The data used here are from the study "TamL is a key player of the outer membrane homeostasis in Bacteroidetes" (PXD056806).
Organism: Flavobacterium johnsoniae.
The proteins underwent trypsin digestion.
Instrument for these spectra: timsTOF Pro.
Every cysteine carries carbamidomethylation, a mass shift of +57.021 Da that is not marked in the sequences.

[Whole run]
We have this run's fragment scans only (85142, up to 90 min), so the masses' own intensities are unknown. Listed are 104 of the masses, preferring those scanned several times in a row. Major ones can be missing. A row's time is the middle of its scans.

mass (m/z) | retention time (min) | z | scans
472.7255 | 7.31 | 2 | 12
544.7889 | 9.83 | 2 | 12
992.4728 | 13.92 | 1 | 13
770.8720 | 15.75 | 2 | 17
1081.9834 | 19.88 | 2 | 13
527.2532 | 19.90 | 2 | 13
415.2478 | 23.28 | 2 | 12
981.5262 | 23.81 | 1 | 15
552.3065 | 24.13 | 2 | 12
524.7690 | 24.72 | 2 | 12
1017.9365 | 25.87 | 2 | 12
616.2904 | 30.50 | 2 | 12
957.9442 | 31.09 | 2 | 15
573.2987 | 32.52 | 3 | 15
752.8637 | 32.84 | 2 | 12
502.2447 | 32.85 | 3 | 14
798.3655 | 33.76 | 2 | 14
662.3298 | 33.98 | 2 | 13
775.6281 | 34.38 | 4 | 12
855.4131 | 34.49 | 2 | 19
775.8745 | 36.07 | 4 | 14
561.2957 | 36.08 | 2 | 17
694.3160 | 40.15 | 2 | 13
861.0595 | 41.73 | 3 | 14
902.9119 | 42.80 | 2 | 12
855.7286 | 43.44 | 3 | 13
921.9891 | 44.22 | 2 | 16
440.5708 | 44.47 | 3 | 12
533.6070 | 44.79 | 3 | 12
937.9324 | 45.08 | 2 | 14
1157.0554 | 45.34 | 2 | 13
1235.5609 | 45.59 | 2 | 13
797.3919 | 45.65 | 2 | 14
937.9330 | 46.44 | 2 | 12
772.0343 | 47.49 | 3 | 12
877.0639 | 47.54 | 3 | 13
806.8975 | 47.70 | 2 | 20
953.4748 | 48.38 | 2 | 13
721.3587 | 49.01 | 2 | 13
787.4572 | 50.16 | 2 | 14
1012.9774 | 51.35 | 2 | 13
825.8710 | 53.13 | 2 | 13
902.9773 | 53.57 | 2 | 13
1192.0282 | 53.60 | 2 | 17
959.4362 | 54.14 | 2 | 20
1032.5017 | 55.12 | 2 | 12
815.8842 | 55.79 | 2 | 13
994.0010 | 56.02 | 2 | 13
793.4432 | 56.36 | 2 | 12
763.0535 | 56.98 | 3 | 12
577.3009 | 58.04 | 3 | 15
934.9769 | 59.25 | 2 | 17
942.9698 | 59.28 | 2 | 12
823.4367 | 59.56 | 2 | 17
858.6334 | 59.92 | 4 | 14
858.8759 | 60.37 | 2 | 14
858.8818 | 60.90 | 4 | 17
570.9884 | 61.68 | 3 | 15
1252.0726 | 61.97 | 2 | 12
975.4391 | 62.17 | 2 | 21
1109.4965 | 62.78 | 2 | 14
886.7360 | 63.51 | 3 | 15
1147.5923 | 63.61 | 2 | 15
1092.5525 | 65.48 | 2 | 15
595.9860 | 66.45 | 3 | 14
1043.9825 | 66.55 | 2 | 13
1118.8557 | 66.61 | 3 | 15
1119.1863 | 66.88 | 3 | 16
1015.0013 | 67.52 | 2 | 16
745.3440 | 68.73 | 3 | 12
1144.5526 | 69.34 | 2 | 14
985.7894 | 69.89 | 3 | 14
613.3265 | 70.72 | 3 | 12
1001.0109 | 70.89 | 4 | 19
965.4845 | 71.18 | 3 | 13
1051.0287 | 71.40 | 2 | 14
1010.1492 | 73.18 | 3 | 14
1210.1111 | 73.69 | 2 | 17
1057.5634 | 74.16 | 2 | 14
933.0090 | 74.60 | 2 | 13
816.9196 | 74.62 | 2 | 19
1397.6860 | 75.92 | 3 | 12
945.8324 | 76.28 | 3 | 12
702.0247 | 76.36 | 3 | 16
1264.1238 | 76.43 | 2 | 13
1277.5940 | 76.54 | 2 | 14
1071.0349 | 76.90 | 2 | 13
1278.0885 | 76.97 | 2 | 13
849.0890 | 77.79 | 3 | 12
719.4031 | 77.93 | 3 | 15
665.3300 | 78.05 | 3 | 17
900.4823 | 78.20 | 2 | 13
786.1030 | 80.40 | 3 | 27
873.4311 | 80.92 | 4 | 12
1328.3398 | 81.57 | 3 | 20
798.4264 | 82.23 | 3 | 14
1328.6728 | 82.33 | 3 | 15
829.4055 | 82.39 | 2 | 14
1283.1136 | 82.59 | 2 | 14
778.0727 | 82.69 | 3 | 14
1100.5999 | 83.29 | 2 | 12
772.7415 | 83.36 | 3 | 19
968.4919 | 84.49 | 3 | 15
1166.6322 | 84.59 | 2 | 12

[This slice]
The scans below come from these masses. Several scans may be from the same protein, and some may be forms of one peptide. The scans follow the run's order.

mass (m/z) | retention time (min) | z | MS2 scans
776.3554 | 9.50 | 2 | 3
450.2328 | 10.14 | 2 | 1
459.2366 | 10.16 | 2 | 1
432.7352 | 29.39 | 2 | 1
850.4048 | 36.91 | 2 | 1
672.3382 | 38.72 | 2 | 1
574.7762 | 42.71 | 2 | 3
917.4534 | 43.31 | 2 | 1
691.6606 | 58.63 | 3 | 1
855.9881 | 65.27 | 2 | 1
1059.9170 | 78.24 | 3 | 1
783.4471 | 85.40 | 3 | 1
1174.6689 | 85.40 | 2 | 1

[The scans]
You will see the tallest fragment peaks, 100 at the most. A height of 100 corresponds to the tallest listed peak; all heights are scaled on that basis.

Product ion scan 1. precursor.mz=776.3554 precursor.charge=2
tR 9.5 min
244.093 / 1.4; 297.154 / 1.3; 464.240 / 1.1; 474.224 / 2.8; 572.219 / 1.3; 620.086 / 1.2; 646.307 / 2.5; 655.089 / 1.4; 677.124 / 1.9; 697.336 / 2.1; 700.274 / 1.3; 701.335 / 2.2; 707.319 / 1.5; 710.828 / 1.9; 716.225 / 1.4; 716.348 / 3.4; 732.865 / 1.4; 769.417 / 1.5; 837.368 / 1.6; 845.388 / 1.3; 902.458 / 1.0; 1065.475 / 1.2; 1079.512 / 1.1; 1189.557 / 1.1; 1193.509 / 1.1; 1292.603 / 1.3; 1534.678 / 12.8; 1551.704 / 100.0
Peptide matches:
1) KTEDLEETKDTEN - 0.90
Protein: AsmA family protein (Fjoh_1548, A5FJN3)
Assigned peaks:
| m/z | ion |
|---|---|
| 244.093 | y2-H2O |
| 474.224 | b4 |
| 707.319 | y6 |
| 716.348 | b6 |
| 845.388 | b7 |
| 1189.557 | b10 |
| 1193.509 | y10 |
| 1551.704 | parent |

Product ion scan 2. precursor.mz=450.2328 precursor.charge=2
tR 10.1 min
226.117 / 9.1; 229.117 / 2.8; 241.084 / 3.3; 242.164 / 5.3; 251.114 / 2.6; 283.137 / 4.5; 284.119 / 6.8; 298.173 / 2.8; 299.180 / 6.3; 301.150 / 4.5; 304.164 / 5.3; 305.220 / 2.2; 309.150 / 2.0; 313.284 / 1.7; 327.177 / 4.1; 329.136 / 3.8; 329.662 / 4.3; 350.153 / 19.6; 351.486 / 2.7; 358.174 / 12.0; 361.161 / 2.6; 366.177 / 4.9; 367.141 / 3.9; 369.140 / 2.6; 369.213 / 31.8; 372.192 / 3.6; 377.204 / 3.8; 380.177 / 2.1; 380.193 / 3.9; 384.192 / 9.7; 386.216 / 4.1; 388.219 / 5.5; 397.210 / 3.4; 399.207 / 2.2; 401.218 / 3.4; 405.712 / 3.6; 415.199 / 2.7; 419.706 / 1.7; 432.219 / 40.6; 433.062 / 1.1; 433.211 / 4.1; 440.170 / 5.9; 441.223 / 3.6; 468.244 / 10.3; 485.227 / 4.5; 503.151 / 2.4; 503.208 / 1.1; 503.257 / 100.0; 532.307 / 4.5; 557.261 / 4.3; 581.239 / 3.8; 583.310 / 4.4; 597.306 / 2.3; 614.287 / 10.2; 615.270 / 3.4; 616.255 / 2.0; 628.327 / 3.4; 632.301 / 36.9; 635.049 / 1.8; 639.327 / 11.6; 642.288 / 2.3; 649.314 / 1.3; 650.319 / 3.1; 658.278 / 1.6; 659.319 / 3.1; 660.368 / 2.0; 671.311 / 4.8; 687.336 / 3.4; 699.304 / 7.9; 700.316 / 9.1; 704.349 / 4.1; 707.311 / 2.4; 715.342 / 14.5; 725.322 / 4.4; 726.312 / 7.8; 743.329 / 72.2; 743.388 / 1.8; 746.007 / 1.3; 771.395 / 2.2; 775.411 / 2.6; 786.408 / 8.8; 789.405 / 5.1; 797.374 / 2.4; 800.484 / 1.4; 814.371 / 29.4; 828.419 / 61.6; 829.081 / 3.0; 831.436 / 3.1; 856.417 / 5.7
Peptide matches:
1) ALT[Dehydrated]EAGAER - 0.90
Protein: Signal peptidase I (Fjoh_0206, A5FNI1)
Assigned peaks:
| m/z | ion |
|---|---|
| 304.164 | y2 |
| 358.174 | y7^2 |
| 369.213 | a4 |
| 397.210 | b4 |
| 405.712 | y8-H2O^2 |
| 415.199 | y4-NH3 |
| 432.219 | y4 |
| 441.223 | parent-H2O^2 |
| 468.244 | b5 |
| 503.257 | y5 |
| 614.287 | y6-H2O |
| 615.270 | y6-NH3 |
| 632.301 | y6 |
| 715.342 | y7 |
| 828.419 | y8 |

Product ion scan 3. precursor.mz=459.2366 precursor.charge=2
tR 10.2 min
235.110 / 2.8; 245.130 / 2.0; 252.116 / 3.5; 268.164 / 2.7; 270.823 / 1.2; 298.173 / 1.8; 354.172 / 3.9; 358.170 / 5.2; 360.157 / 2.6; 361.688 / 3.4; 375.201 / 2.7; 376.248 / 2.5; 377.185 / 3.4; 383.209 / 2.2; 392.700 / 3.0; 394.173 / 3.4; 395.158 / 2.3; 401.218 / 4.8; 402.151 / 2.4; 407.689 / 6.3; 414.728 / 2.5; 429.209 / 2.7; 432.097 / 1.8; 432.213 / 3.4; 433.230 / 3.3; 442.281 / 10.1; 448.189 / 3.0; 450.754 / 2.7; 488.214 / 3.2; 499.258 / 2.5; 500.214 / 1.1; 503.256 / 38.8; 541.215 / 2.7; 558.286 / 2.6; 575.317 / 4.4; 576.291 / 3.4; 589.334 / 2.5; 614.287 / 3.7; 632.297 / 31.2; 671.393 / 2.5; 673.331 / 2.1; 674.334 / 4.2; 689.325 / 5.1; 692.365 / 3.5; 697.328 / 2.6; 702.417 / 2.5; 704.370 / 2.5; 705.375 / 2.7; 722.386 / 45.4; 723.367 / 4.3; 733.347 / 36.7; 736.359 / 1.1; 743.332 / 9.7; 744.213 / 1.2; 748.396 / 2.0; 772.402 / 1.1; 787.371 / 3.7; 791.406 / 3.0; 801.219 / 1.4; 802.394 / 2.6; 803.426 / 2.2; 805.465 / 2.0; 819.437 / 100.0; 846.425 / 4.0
Compared with scan 2, the neutral mass is about 18.01 Da heavier. Shared peaks include that scan's y4, y5 and y6. Moved by the same mass: that scan's y7 to 733.347, y8 to 846.425.
Peptide matches:
1) ALTEAGAER - 0.99
Protein: Signal peptidase I (Fjoh_0206, A5FNI1)
Assigned peaks:
| m/z | ion |
|---|---|
| 268.164 | b3-H2O |
| 358.170 | y3-NH3 |
| 375.201 | y3 |
| 432.213 | y4 |
| 503.256 | y5 |
| 614.287 | y6-H2O |
| 632.297 | y6 |
| 733.347 | y7 |
| 846.425 | y8 |

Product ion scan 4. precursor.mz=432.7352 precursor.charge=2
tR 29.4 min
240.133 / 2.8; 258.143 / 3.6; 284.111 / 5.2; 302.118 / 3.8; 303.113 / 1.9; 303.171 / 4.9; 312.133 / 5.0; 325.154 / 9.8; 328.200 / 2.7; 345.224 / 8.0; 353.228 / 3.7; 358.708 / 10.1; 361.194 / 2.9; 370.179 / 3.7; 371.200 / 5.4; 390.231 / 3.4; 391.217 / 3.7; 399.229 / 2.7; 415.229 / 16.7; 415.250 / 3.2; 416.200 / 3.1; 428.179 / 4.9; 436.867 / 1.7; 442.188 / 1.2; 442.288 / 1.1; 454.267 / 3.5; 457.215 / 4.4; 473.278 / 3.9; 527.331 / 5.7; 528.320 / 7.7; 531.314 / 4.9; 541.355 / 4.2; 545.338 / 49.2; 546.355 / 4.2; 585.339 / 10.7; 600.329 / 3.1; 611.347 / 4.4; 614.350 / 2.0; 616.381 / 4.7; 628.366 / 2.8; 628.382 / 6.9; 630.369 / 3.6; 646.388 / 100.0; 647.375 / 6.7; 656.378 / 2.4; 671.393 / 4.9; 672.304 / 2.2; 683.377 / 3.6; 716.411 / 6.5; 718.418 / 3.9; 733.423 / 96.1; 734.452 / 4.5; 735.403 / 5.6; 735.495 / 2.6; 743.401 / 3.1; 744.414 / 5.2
Peptide matches:
1) MSTISGLR - 0.99
Protein: Glutamine--tRNA ligase (Fjoh_1012, A5FL79)
Assigned peaks:
| m/z | ion |
|---|---|
| 240.133 | int ISG-H2O |
| 258.143 | int ISG |
| 302.118 | b3-H2O |
| 328.200 | y3-NH3 |
| 345.224 | y3 |
| 415.229 | y4-NH3 |
| 527.331 | y5-H2O |
| 528.320 | y5-NH3 |
| 545.338 | y5 |
| 628.382 | y6-H2O |
| 646.388 | y6 |
| 733.423 | y7 |

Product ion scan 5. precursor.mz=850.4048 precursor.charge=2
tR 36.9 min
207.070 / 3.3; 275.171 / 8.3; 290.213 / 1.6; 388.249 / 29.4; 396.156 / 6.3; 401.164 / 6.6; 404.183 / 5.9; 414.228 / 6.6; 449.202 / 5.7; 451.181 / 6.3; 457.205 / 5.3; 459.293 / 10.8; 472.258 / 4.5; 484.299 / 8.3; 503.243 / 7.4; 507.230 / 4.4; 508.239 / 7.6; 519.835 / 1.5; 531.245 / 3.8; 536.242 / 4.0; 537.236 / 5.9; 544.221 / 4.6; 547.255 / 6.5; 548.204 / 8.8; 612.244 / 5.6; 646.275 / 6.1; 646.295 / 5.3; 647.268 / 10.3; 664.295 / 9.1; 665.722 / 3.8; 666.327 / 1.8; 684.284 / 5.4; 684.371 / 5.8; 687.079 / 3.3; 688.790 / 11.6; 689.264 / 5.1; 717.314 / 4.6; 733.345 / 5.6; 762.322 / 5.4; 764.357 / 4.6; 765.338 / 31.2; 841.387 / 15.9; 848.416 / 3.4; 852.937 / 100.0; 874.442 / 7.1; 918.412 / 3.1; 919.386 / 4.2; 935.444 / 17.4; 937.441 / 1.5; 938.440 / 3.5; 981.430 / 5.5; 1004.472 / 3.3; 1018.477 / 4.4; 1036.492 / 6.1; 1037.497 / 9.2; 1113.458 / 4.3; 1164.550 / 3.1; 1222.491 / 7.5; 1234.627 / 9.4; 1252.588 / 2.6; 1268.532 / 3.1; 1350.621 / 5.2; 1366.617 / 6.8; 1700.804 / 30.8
Peptide matches:
1) AYVDSQTSEEMAIQK - 0.90
Protein: Glutamine--tRNA ligase (Fjoh_1012, A5FL79)
Assigned peaks:
| m/z | ion |
|---|---|
| 275.171 | y2 |
| 388.249 | y3 |
| 449.202 | b4 |
| 459.293 | y4 |
| 508.239 | a5 |
| 536.242 | b5 |
| 646.275 | b6-H2O |
| 647.268 | b6-NH3 |
| 664.295 | b6 |
| 733.345 | y13^2 |
| 765.338 | b7 |
| 841.387 | parent-H2O^2 |
| 848.416 | y7 |
| 918.412 | y8-NH3 |
| 935.444 | y8 |
| 981.430 | b9 |
| 1018.477 | y9-H2O |
| 1036.492 | y9 |
| 1164.550 | y10 |
| 1366.617 | y12 |

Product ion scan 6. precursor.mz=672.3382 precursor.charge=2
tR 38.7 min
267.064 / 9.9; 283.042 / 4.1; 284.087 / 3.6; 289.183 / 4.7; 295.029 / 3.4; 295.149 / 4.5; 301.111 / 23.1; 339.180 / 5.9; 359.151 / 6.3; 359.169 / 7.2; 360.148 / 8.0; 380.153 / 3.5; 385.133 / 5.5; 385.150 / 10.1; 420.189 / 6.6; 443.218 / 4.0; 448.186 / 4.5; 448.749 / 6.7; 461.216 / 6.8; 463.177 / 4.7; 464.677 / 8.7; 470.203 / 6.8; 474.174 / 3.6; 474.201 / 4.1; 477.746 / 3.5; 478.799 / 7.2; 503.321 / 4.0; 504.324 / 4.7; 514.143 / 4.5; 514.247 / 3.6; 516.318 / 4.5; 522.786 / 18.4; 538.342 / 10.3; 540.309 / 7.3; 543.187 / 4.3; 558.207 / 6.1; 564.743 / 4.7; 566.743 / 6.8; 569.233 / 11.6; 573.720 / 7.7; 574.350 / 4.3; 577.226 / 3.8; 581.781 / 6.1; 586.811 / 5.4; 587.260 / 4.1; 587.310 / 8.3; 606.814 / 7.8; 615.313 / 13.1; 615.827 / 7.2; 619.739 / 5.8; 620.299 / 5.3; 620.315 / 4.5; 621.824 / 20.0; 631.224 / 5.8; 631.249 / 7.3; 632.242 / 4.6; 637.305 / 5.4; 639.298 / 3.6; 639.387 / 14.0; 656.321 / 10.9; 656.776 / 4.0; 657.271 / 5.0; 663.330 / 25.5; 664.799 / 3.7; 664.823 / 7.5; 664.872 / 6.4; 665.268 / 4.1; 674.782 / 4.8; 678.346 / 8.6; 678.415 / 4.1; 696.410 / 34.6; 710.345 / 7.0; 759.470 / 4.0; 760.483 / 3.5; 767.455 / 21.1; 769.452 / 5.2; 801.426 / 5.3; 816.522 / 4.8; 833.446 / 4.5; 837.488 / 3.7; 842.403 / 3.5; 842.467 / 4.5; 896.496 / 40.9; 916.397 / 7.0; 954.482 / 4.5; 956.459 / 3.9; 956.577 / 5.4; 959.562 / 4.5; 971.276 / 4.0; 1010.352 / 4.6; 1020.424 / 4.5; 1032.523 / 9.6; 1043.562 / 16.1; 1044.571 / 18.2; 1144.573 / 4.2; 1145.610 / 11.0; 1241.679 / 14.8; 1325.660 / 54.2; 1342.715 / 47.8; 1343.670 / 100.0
Peptide matches:
1) NGEFEAGTHILR - 0.99
Protein: Glutamine--tRNA ligase (Fjoh_1012, A5FL79)
Assigned peaks:
| m/z | ion |
|---|---|
| 284.087 | b3-NH3 |
| 301.111 | b3 |
| 420.189 | a4 |
| 448.186 | b4 |
| 448.749 | y8^2 |
| 538.342 | y4 |
| 577.226 | b5 |
| 586.811 | y10^2 |
| 606.814 | y11-NH3^2 |
| 615.313 | y11^2 |
| 631.224 | b6-NH3 |
| 639.387 | y5 |
| 663.330 | parent-H2O^2 |
| 678.415 | y6-H2O |
| 696.410 | y6 |
| 767.455 | y7 |
| 896.496 | y8 |
| 1043.562 | y9 |
| 1044.571 | y9 13C |
| 1343.670 | parent |

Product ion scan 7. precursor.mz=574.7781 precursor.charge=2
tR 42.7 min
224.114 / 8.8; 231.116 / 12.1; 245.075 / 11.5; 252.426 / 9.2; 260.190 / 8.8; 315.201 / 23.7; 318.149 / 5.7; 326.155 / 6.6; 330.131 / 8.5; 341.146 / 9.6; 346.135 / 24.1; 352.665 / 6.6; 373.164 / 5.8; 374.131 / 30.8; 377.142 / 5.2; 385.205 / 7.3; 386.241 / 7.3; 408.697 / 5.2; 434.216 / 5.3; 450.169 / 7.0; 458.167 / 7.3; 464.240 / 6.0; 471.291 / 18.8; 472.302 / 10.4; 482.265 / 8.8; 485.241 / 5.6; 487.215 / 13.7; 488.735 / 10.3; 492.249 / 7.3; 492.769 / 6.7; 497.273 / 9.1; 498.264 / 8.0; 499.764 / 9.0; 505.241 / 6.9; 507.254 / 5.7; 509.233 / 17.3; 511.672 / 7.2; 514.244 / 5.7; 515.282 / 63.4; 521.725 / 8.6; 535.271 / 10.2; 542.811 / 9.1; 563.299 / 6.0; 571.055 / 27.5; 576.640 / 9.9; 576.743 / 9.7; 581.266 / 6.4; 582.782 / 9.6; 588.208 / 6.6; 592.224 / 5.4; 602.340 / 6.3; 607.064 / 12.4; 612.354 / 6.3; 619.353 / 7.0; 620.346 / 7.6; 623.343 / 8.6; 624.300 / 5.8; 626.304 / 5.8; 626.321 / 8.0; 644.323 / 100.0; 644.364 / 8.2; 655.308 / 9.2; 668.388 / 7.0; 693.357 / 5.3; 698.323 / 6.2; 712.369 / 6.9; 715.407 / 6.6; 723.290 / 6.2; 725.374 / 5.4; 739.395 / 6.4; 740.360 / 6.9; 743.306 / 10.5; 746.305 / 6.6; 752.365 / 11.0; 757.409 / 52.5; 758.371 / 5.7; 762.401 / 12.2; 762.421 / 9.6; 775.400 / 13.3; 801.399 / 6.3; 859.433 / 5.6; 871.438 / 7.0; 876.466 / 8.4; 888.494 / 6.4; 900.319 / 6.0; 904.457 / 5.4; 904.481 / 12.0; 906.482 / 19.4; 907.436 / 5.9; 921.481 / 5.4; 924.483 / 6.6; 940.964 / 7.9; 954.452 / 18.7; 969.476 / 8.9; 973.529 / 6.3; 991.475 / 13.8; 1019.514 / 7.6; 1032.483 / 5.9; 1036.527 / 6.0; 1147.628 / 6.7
Peptide matches:
1) EDFLEEAPAK - 0.99
Protein: Glutamine--tRNA ligase (Fjoh_1012, A5FL79)
Assigned peaks:
| m/z | ion |
|---|---|
| 245.075 | b2 |
| 315.201 | y3 |
| 330.131 | int EEA |
| 374.131 | b3-H2O |
| 386.241 | y4 |
| 487.215 | b4-H2O |
| 497.273 | y5-H2O |
| 498.264 | y5-NH3 |
| 515.282 | y5 |
| 626.321 | y6-H2O |
| 644.323 | y6 |
| 739.395 | y7-H2O |
| 757.409 | y7 |
| 904.481 | y8 |
| 1019.514 | y9 |

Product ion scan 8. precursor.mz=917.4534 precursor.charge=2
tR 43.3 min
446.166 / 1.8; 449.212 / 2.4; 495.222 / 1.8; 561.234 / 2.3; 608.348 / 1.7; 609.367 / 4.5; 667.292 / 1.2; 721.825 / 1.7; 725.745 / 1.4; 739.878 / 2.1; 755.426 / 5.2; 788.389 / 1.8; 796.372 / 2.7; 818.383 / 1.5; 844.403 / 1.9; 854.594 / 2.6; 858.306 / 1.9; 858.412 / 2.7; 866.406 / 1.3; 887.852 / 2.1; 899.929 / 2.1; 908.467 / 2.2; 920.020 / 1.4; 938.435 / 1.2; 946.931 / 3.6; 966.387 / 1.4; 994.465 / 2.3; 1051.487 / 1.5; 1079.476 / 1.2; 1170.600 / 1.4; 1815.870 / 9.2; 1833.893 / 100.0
Peptide matches:
1) EIDHGNDNAIFPHINK - 0.90
Protein: Signal peptidase I (Fjoh_0206, A5FNI1)
Assigned peaks:
| m/z | ion |
|---|---|
| 495.222 | b4 |
| 608.348 | y5 |
| 721.825 | b13-H2O^2 |
| 755.426 | y6 |
| 796.372 | y14^2 |
| 844.403 | b15^2 |
| 966.387 | b9 |
| 1051.487 | a10 |
| 1079.476 | b10 |
| 1833.893 | parent |

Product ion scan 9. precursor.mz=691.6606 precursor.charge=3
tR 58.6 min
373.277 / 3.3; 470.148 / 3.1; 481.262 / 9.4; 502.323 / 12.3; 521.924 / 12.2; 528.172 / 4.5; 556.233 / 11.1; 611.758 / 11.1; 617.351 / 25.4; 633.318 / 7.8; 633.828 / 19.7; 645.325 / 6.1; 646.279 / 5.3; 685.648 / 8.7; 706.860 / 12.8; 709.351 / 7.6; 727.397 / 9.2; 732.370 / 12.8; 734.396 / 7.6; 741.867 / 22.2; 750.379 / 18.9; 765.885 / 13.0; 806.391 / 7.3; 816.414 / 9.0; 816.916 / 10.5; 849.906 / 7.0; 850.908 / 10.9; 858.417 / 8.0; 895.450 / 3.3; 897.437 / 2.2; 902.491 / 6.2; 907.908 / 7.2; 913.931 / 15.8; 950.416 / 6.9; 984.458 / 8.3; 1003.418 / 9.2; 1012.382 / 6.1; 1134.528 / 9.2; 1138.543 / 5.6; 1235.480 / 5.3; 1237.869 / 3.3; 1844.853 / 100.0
Peptide matches:
1) DIESESFKNQYDDEILK - 0.99
Protein: Glutamine--tRNA ligase (Fjoh_1012, A5FL79)
Assigned peaks:
| m/z | ion |
|---|---|
| 373.277 | y3 |
| 502.323 | y4 |
| 556.233 | b5-H2O |
| 617.351 | y5 |
| 633.318 | y10^2 |
| 685.648 | parent-H2O^3 |
| 706.860 | y11^2 |
| 732.370 | y6 |
| 741.867 | y12-NH3^2 |
| 750.379 | y12^2 |
| 806.391 | y13-NH3^2 |
| 849.906 | y14-NH3^2 |
| 858.417 | y14^2 |
| 895.450 | y7 |
| 913.931 | y15-H2O^2 |
| 1844.853 | y15 |

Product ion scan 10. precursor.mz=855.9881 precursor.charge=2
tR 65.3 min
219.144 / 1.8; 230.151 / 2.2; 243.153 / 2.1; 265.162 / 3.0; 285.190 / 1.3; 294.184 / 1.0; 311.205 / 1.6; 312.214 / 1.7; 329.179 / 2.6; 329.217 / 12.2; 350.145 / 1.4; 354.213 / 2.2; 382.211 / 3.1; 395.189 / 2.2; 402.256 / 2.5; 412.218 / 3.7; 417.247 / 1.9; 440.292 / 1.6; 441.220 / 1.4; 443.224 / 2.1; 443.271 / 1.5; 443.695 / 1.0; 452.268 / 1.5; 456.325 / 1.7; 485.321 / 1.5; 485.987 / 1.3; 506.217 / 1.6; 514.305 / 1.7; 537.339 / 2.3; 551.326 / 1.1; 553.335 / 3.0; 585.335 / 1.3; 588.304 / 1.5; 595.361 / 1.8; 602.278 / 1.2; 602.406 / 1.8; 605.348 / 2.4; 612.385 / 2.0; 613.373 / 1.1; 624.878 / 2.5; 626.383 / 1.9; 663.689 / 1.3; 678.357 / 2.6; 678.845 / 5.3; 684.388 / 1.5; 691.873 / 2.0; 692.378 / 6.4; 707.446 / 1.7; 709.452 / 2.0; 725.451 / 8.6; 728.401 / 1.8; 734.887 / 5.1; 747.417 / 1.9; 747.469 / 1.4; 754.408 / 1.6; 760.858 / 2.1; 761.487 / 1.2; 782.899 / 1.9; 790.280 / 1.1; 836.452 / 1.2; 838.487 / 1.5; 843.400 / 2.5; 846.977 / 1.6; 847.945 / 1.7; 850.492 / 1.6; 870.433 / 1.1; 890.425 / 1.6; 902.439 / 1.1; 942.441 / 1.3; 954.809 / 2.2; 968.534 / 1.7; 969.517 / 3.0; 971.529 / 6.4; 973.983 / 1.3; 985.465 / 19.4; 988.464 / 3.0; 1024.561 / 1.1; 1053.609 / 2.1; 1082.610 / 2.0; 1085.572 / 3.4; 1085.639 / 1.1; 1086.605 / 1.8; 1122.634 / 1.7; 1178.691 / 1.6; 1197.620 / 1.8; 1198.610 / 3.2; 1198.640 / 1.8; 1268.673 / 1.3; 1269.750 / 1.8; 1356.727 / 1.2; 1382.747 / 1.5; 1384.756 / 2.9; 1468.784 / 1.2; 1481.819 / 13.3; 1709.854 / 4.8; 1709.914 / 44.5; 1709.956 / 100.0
Peptide matches:
1) TKVPSLNPDLLTVDAK - 0.90
Protein: AsmA family protein (Fjoh_1548, A5FJN3)
Assigned peaks:
| m/z | ion |
|---|---|
| 230.151 | b2 |
| 311.205 | b3-H2O |
| 329.217 | b3 |
| 626.383 | b6 |
| 691.873 | y13^2 |
| 747.417 | b14^2 |
| 846.977 | parent-H2O^2 |
| 971.529 | y9 |
| 1085.572 | y10 |
| 1178.691 | b11 |
| 1268.673 | y12-NH3 |
| 1382.747 | y13 |
| 1481.819 | y14 |
Probable co-eluting peptide: IQISALVPYHFHER (2+), giving y3 441.220, b7 725.451, y7 985.465, b10 1122.634

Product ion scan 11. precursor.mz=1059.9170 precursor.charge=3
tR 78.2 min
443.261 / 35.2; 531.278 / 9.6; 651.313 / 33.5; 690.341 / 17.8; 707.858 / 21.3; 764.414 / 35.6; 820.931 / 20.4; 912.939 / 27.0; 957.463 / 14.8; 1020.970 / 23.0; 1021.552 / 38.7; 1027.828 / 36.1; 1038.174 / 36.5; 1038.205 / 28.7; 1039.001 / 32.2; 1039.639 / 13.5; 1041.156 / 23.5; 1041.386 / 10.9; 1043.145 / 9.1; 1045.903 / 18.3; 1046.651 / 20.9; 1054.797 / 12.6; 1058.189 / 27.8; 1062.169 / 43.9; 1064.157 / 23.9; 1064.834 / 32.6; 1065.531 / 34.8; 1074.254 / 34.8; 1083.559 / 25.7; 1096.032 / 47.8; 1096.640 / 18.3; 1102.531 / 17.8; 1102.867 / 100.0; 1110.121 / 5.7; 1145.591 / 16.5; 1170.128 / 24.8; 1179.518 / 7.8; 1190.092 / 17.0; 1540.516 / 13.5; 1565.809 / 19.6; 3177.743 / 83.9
Peptide matches:
1) TETKTEPEQTGVIIIPTNLNLQLLANAQK - 0.60
Protein: AsmA family protein (Fjoh_1548, A5FJN3), if the peptide is right
Assigned peaks:
| m/z | ion |
|---|---|
| 443.261 | y8^2 |
| 651.313 | b12^2 |
| 690.341 | b6 |
| 707.858 | b13^2 |
| 764.414 | b14^2 |
| 820.931 | b15^2 |
| 3177.743 | parent |

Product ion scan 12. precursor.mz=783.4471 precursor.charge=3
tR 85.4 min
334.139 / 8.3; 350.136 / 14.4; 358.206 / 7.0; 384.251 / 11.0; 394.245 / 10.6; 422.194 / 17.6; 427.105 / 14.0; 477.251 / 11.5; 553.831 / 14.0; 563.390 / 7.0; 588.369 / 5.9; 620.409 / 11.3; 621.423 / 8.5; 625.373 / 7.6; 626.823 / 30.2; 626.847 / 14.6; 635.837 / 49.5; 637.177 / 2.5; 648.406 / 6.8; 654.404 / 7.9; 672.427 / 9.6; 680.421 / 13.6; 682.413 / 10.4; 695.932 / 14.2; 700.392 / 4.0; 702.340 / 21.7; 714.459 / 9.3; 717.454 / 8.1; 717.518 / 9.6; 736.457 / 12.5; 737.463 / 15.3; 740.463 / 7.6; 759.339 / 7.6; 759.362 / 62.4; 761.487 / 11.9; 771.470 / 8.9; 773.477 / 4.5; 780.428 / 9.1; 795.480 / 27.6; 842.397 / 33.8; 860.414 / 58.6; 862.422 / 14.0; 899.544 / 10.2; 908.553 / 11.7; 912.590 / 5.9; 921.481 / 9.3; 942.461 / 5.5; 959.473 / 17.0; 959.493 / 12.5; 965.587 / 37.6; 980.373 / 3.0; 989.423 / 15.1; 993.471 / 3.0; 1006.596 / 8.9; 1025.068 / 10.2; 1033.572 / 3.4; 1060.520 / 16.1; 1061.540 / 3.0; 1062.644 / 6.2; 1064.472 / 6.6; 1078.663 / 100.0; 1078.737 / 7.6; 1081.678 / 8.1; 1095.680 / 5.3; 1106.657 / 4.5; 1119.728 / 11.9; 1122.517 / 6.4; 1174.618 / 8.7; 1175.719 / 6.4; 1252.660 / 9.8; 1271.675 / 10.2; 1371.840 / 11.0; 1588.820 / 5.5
Peptide matches:
1) LGLPPLGIFGIPLTVTGTQDNPK - 0.99
Protein: AsmA family protein (Fjoh_1548, A5FJN3)
Assigned peaks:
| m/z | ion |
|---|---|
| 358.206 | y3 |
| 422.194 | y8-NH3^2 |
| 620.409 | a7 |
| 625.373 | int PPLGIF |
| 626.823 | y12-H2O^2 |
| 635.837 | y12^2 |
| 648.406 | b7 |
| 702.340 | y6 |
| 759.362 | y7 |
| 761.487 | b8 |
| 842.397 | y8-H2O |
| 860.414 | y8 |
| 908.553 | b9 |
| 942.461 | y9-NH3 |
| 959.473 | y9 |
| 965.587 | b10 |
| 1060.520 | y10 |
| 1078.663 | b11 |
| 1175.719 | b12 |
| 1252.660 | y12-H2O |
| 1371.840 | b14-H2O |

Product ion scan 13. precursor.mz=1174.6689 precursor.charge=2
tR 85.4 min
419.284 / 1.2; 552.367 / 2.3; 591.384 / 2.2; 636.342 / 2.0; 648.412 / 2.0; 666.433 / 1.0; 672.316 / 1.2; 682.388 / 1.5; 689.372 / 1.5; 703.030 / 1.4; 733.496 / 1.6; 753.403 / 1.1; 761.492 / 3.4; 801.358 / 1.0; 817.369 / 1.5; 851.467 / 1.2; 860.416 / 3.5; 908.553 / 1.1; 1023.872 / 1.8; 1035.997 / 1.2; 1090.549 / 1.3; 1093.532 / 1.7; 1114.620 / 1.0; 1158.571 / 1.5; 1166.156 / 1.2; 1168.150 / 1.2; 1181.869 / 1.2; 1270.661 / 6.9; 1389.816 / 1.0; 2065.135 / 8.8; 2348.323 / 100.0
Same neutral mass as scan 12, in a different charge state and at about the same time. Shared peaks include that scan's b7, b8, b9 and y8.
Peptide matches:
1) LGLPPLGIFGIPLTVTGTQDNPK - 0.90
Protein: AsmA family protein (Fjoh_1548, A5FJN3)
Assigned peaks:
| m/z | ion |
|---|---|
| 591.384 | b6 |
| 648.412 | b7 |
| 733.496 | a8 |
| 761.492 | b8 |
| 860.416 | y8 |
| 908.553 | b9 |
| 1166.156 | parent-NH3^2 |
| 1270.661 | y12 |
| 2065.135 | y20 |
| 2348.323 | parent |

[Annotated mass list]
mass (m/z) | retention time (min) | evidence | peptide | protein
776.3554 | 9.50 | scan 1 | KTEDLEETKDTEN | AsmA family protein (A5FJN3)
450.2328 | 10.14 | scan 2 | ALT[Dehydrated]EAGAER | Signal peptidase I (A5FNI1)
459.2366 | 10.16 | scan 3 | ALTEAGAER | Signal peptidase I (A5FNI1)
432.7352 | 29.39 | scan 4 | MSTISGLR | Glutamine--tRNA ligase (A5FL79)
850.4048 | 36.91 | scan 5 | AYVDSQTSEEMAIQK | Glutamine--tRNA ligase (A5FL79)
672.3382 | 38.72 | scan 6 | NGEFEAGTHILR | Glutamine--tRNA ligase (A5FL79)
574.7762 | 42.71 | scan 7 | EDFLEEAPAK | Glutamine--tRNA ligase (A5FL79)
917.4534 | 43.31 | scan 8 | EIDHGNDNAIFPHINK | Signal peptidase I (A5FNI1)
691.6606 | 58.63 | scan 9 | DIESESFKNQYDDEILK | Glutamine--tRNA ligase (A5FL79)
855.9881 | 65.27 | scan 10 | TKVPSLNPDLLTVDAK | AsmA family protein (A5FJN3)
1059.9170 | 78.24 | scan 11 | TETKTEPEQTGVIIIPTNLNLQLLANAQK (uncertain) | AsmA family protein (A5FJN3), if the peptide is right
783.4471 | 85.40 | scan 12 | LGLPPLGIFGIPLTVTGTQDNPK | AsmA family protein (A5FJN3)
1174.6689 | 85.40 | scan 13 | LGLPPLGIFGIPLTVTGTQDNPK | AsmA family protein (A5FJN3)

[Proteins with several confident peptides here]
- Scans 1, 10, 12 and 13: 3 peptides of AsmA family protein (Fjoh_1548, A5FJN3). These scans cover residues 351-366, 879-901 and 907-919 of its 919 residues. Scan 11 may belong here too.
- Scans 2, 3 and 8: 2 peptides of Signal peptidase I (Fjoh_0206, A5FNI1). These scans cover residues 328-336 and 349-364 of its 517 residues.
- Scans 4, 5, 6, 7 and 9: 5 peptides of Glutamine--tRNA ligase (Fjoh_1012, A5FL79). These scans cover residues 119-133, 162-173, 292-299, 393-402 and 666-682 of its 705 residues.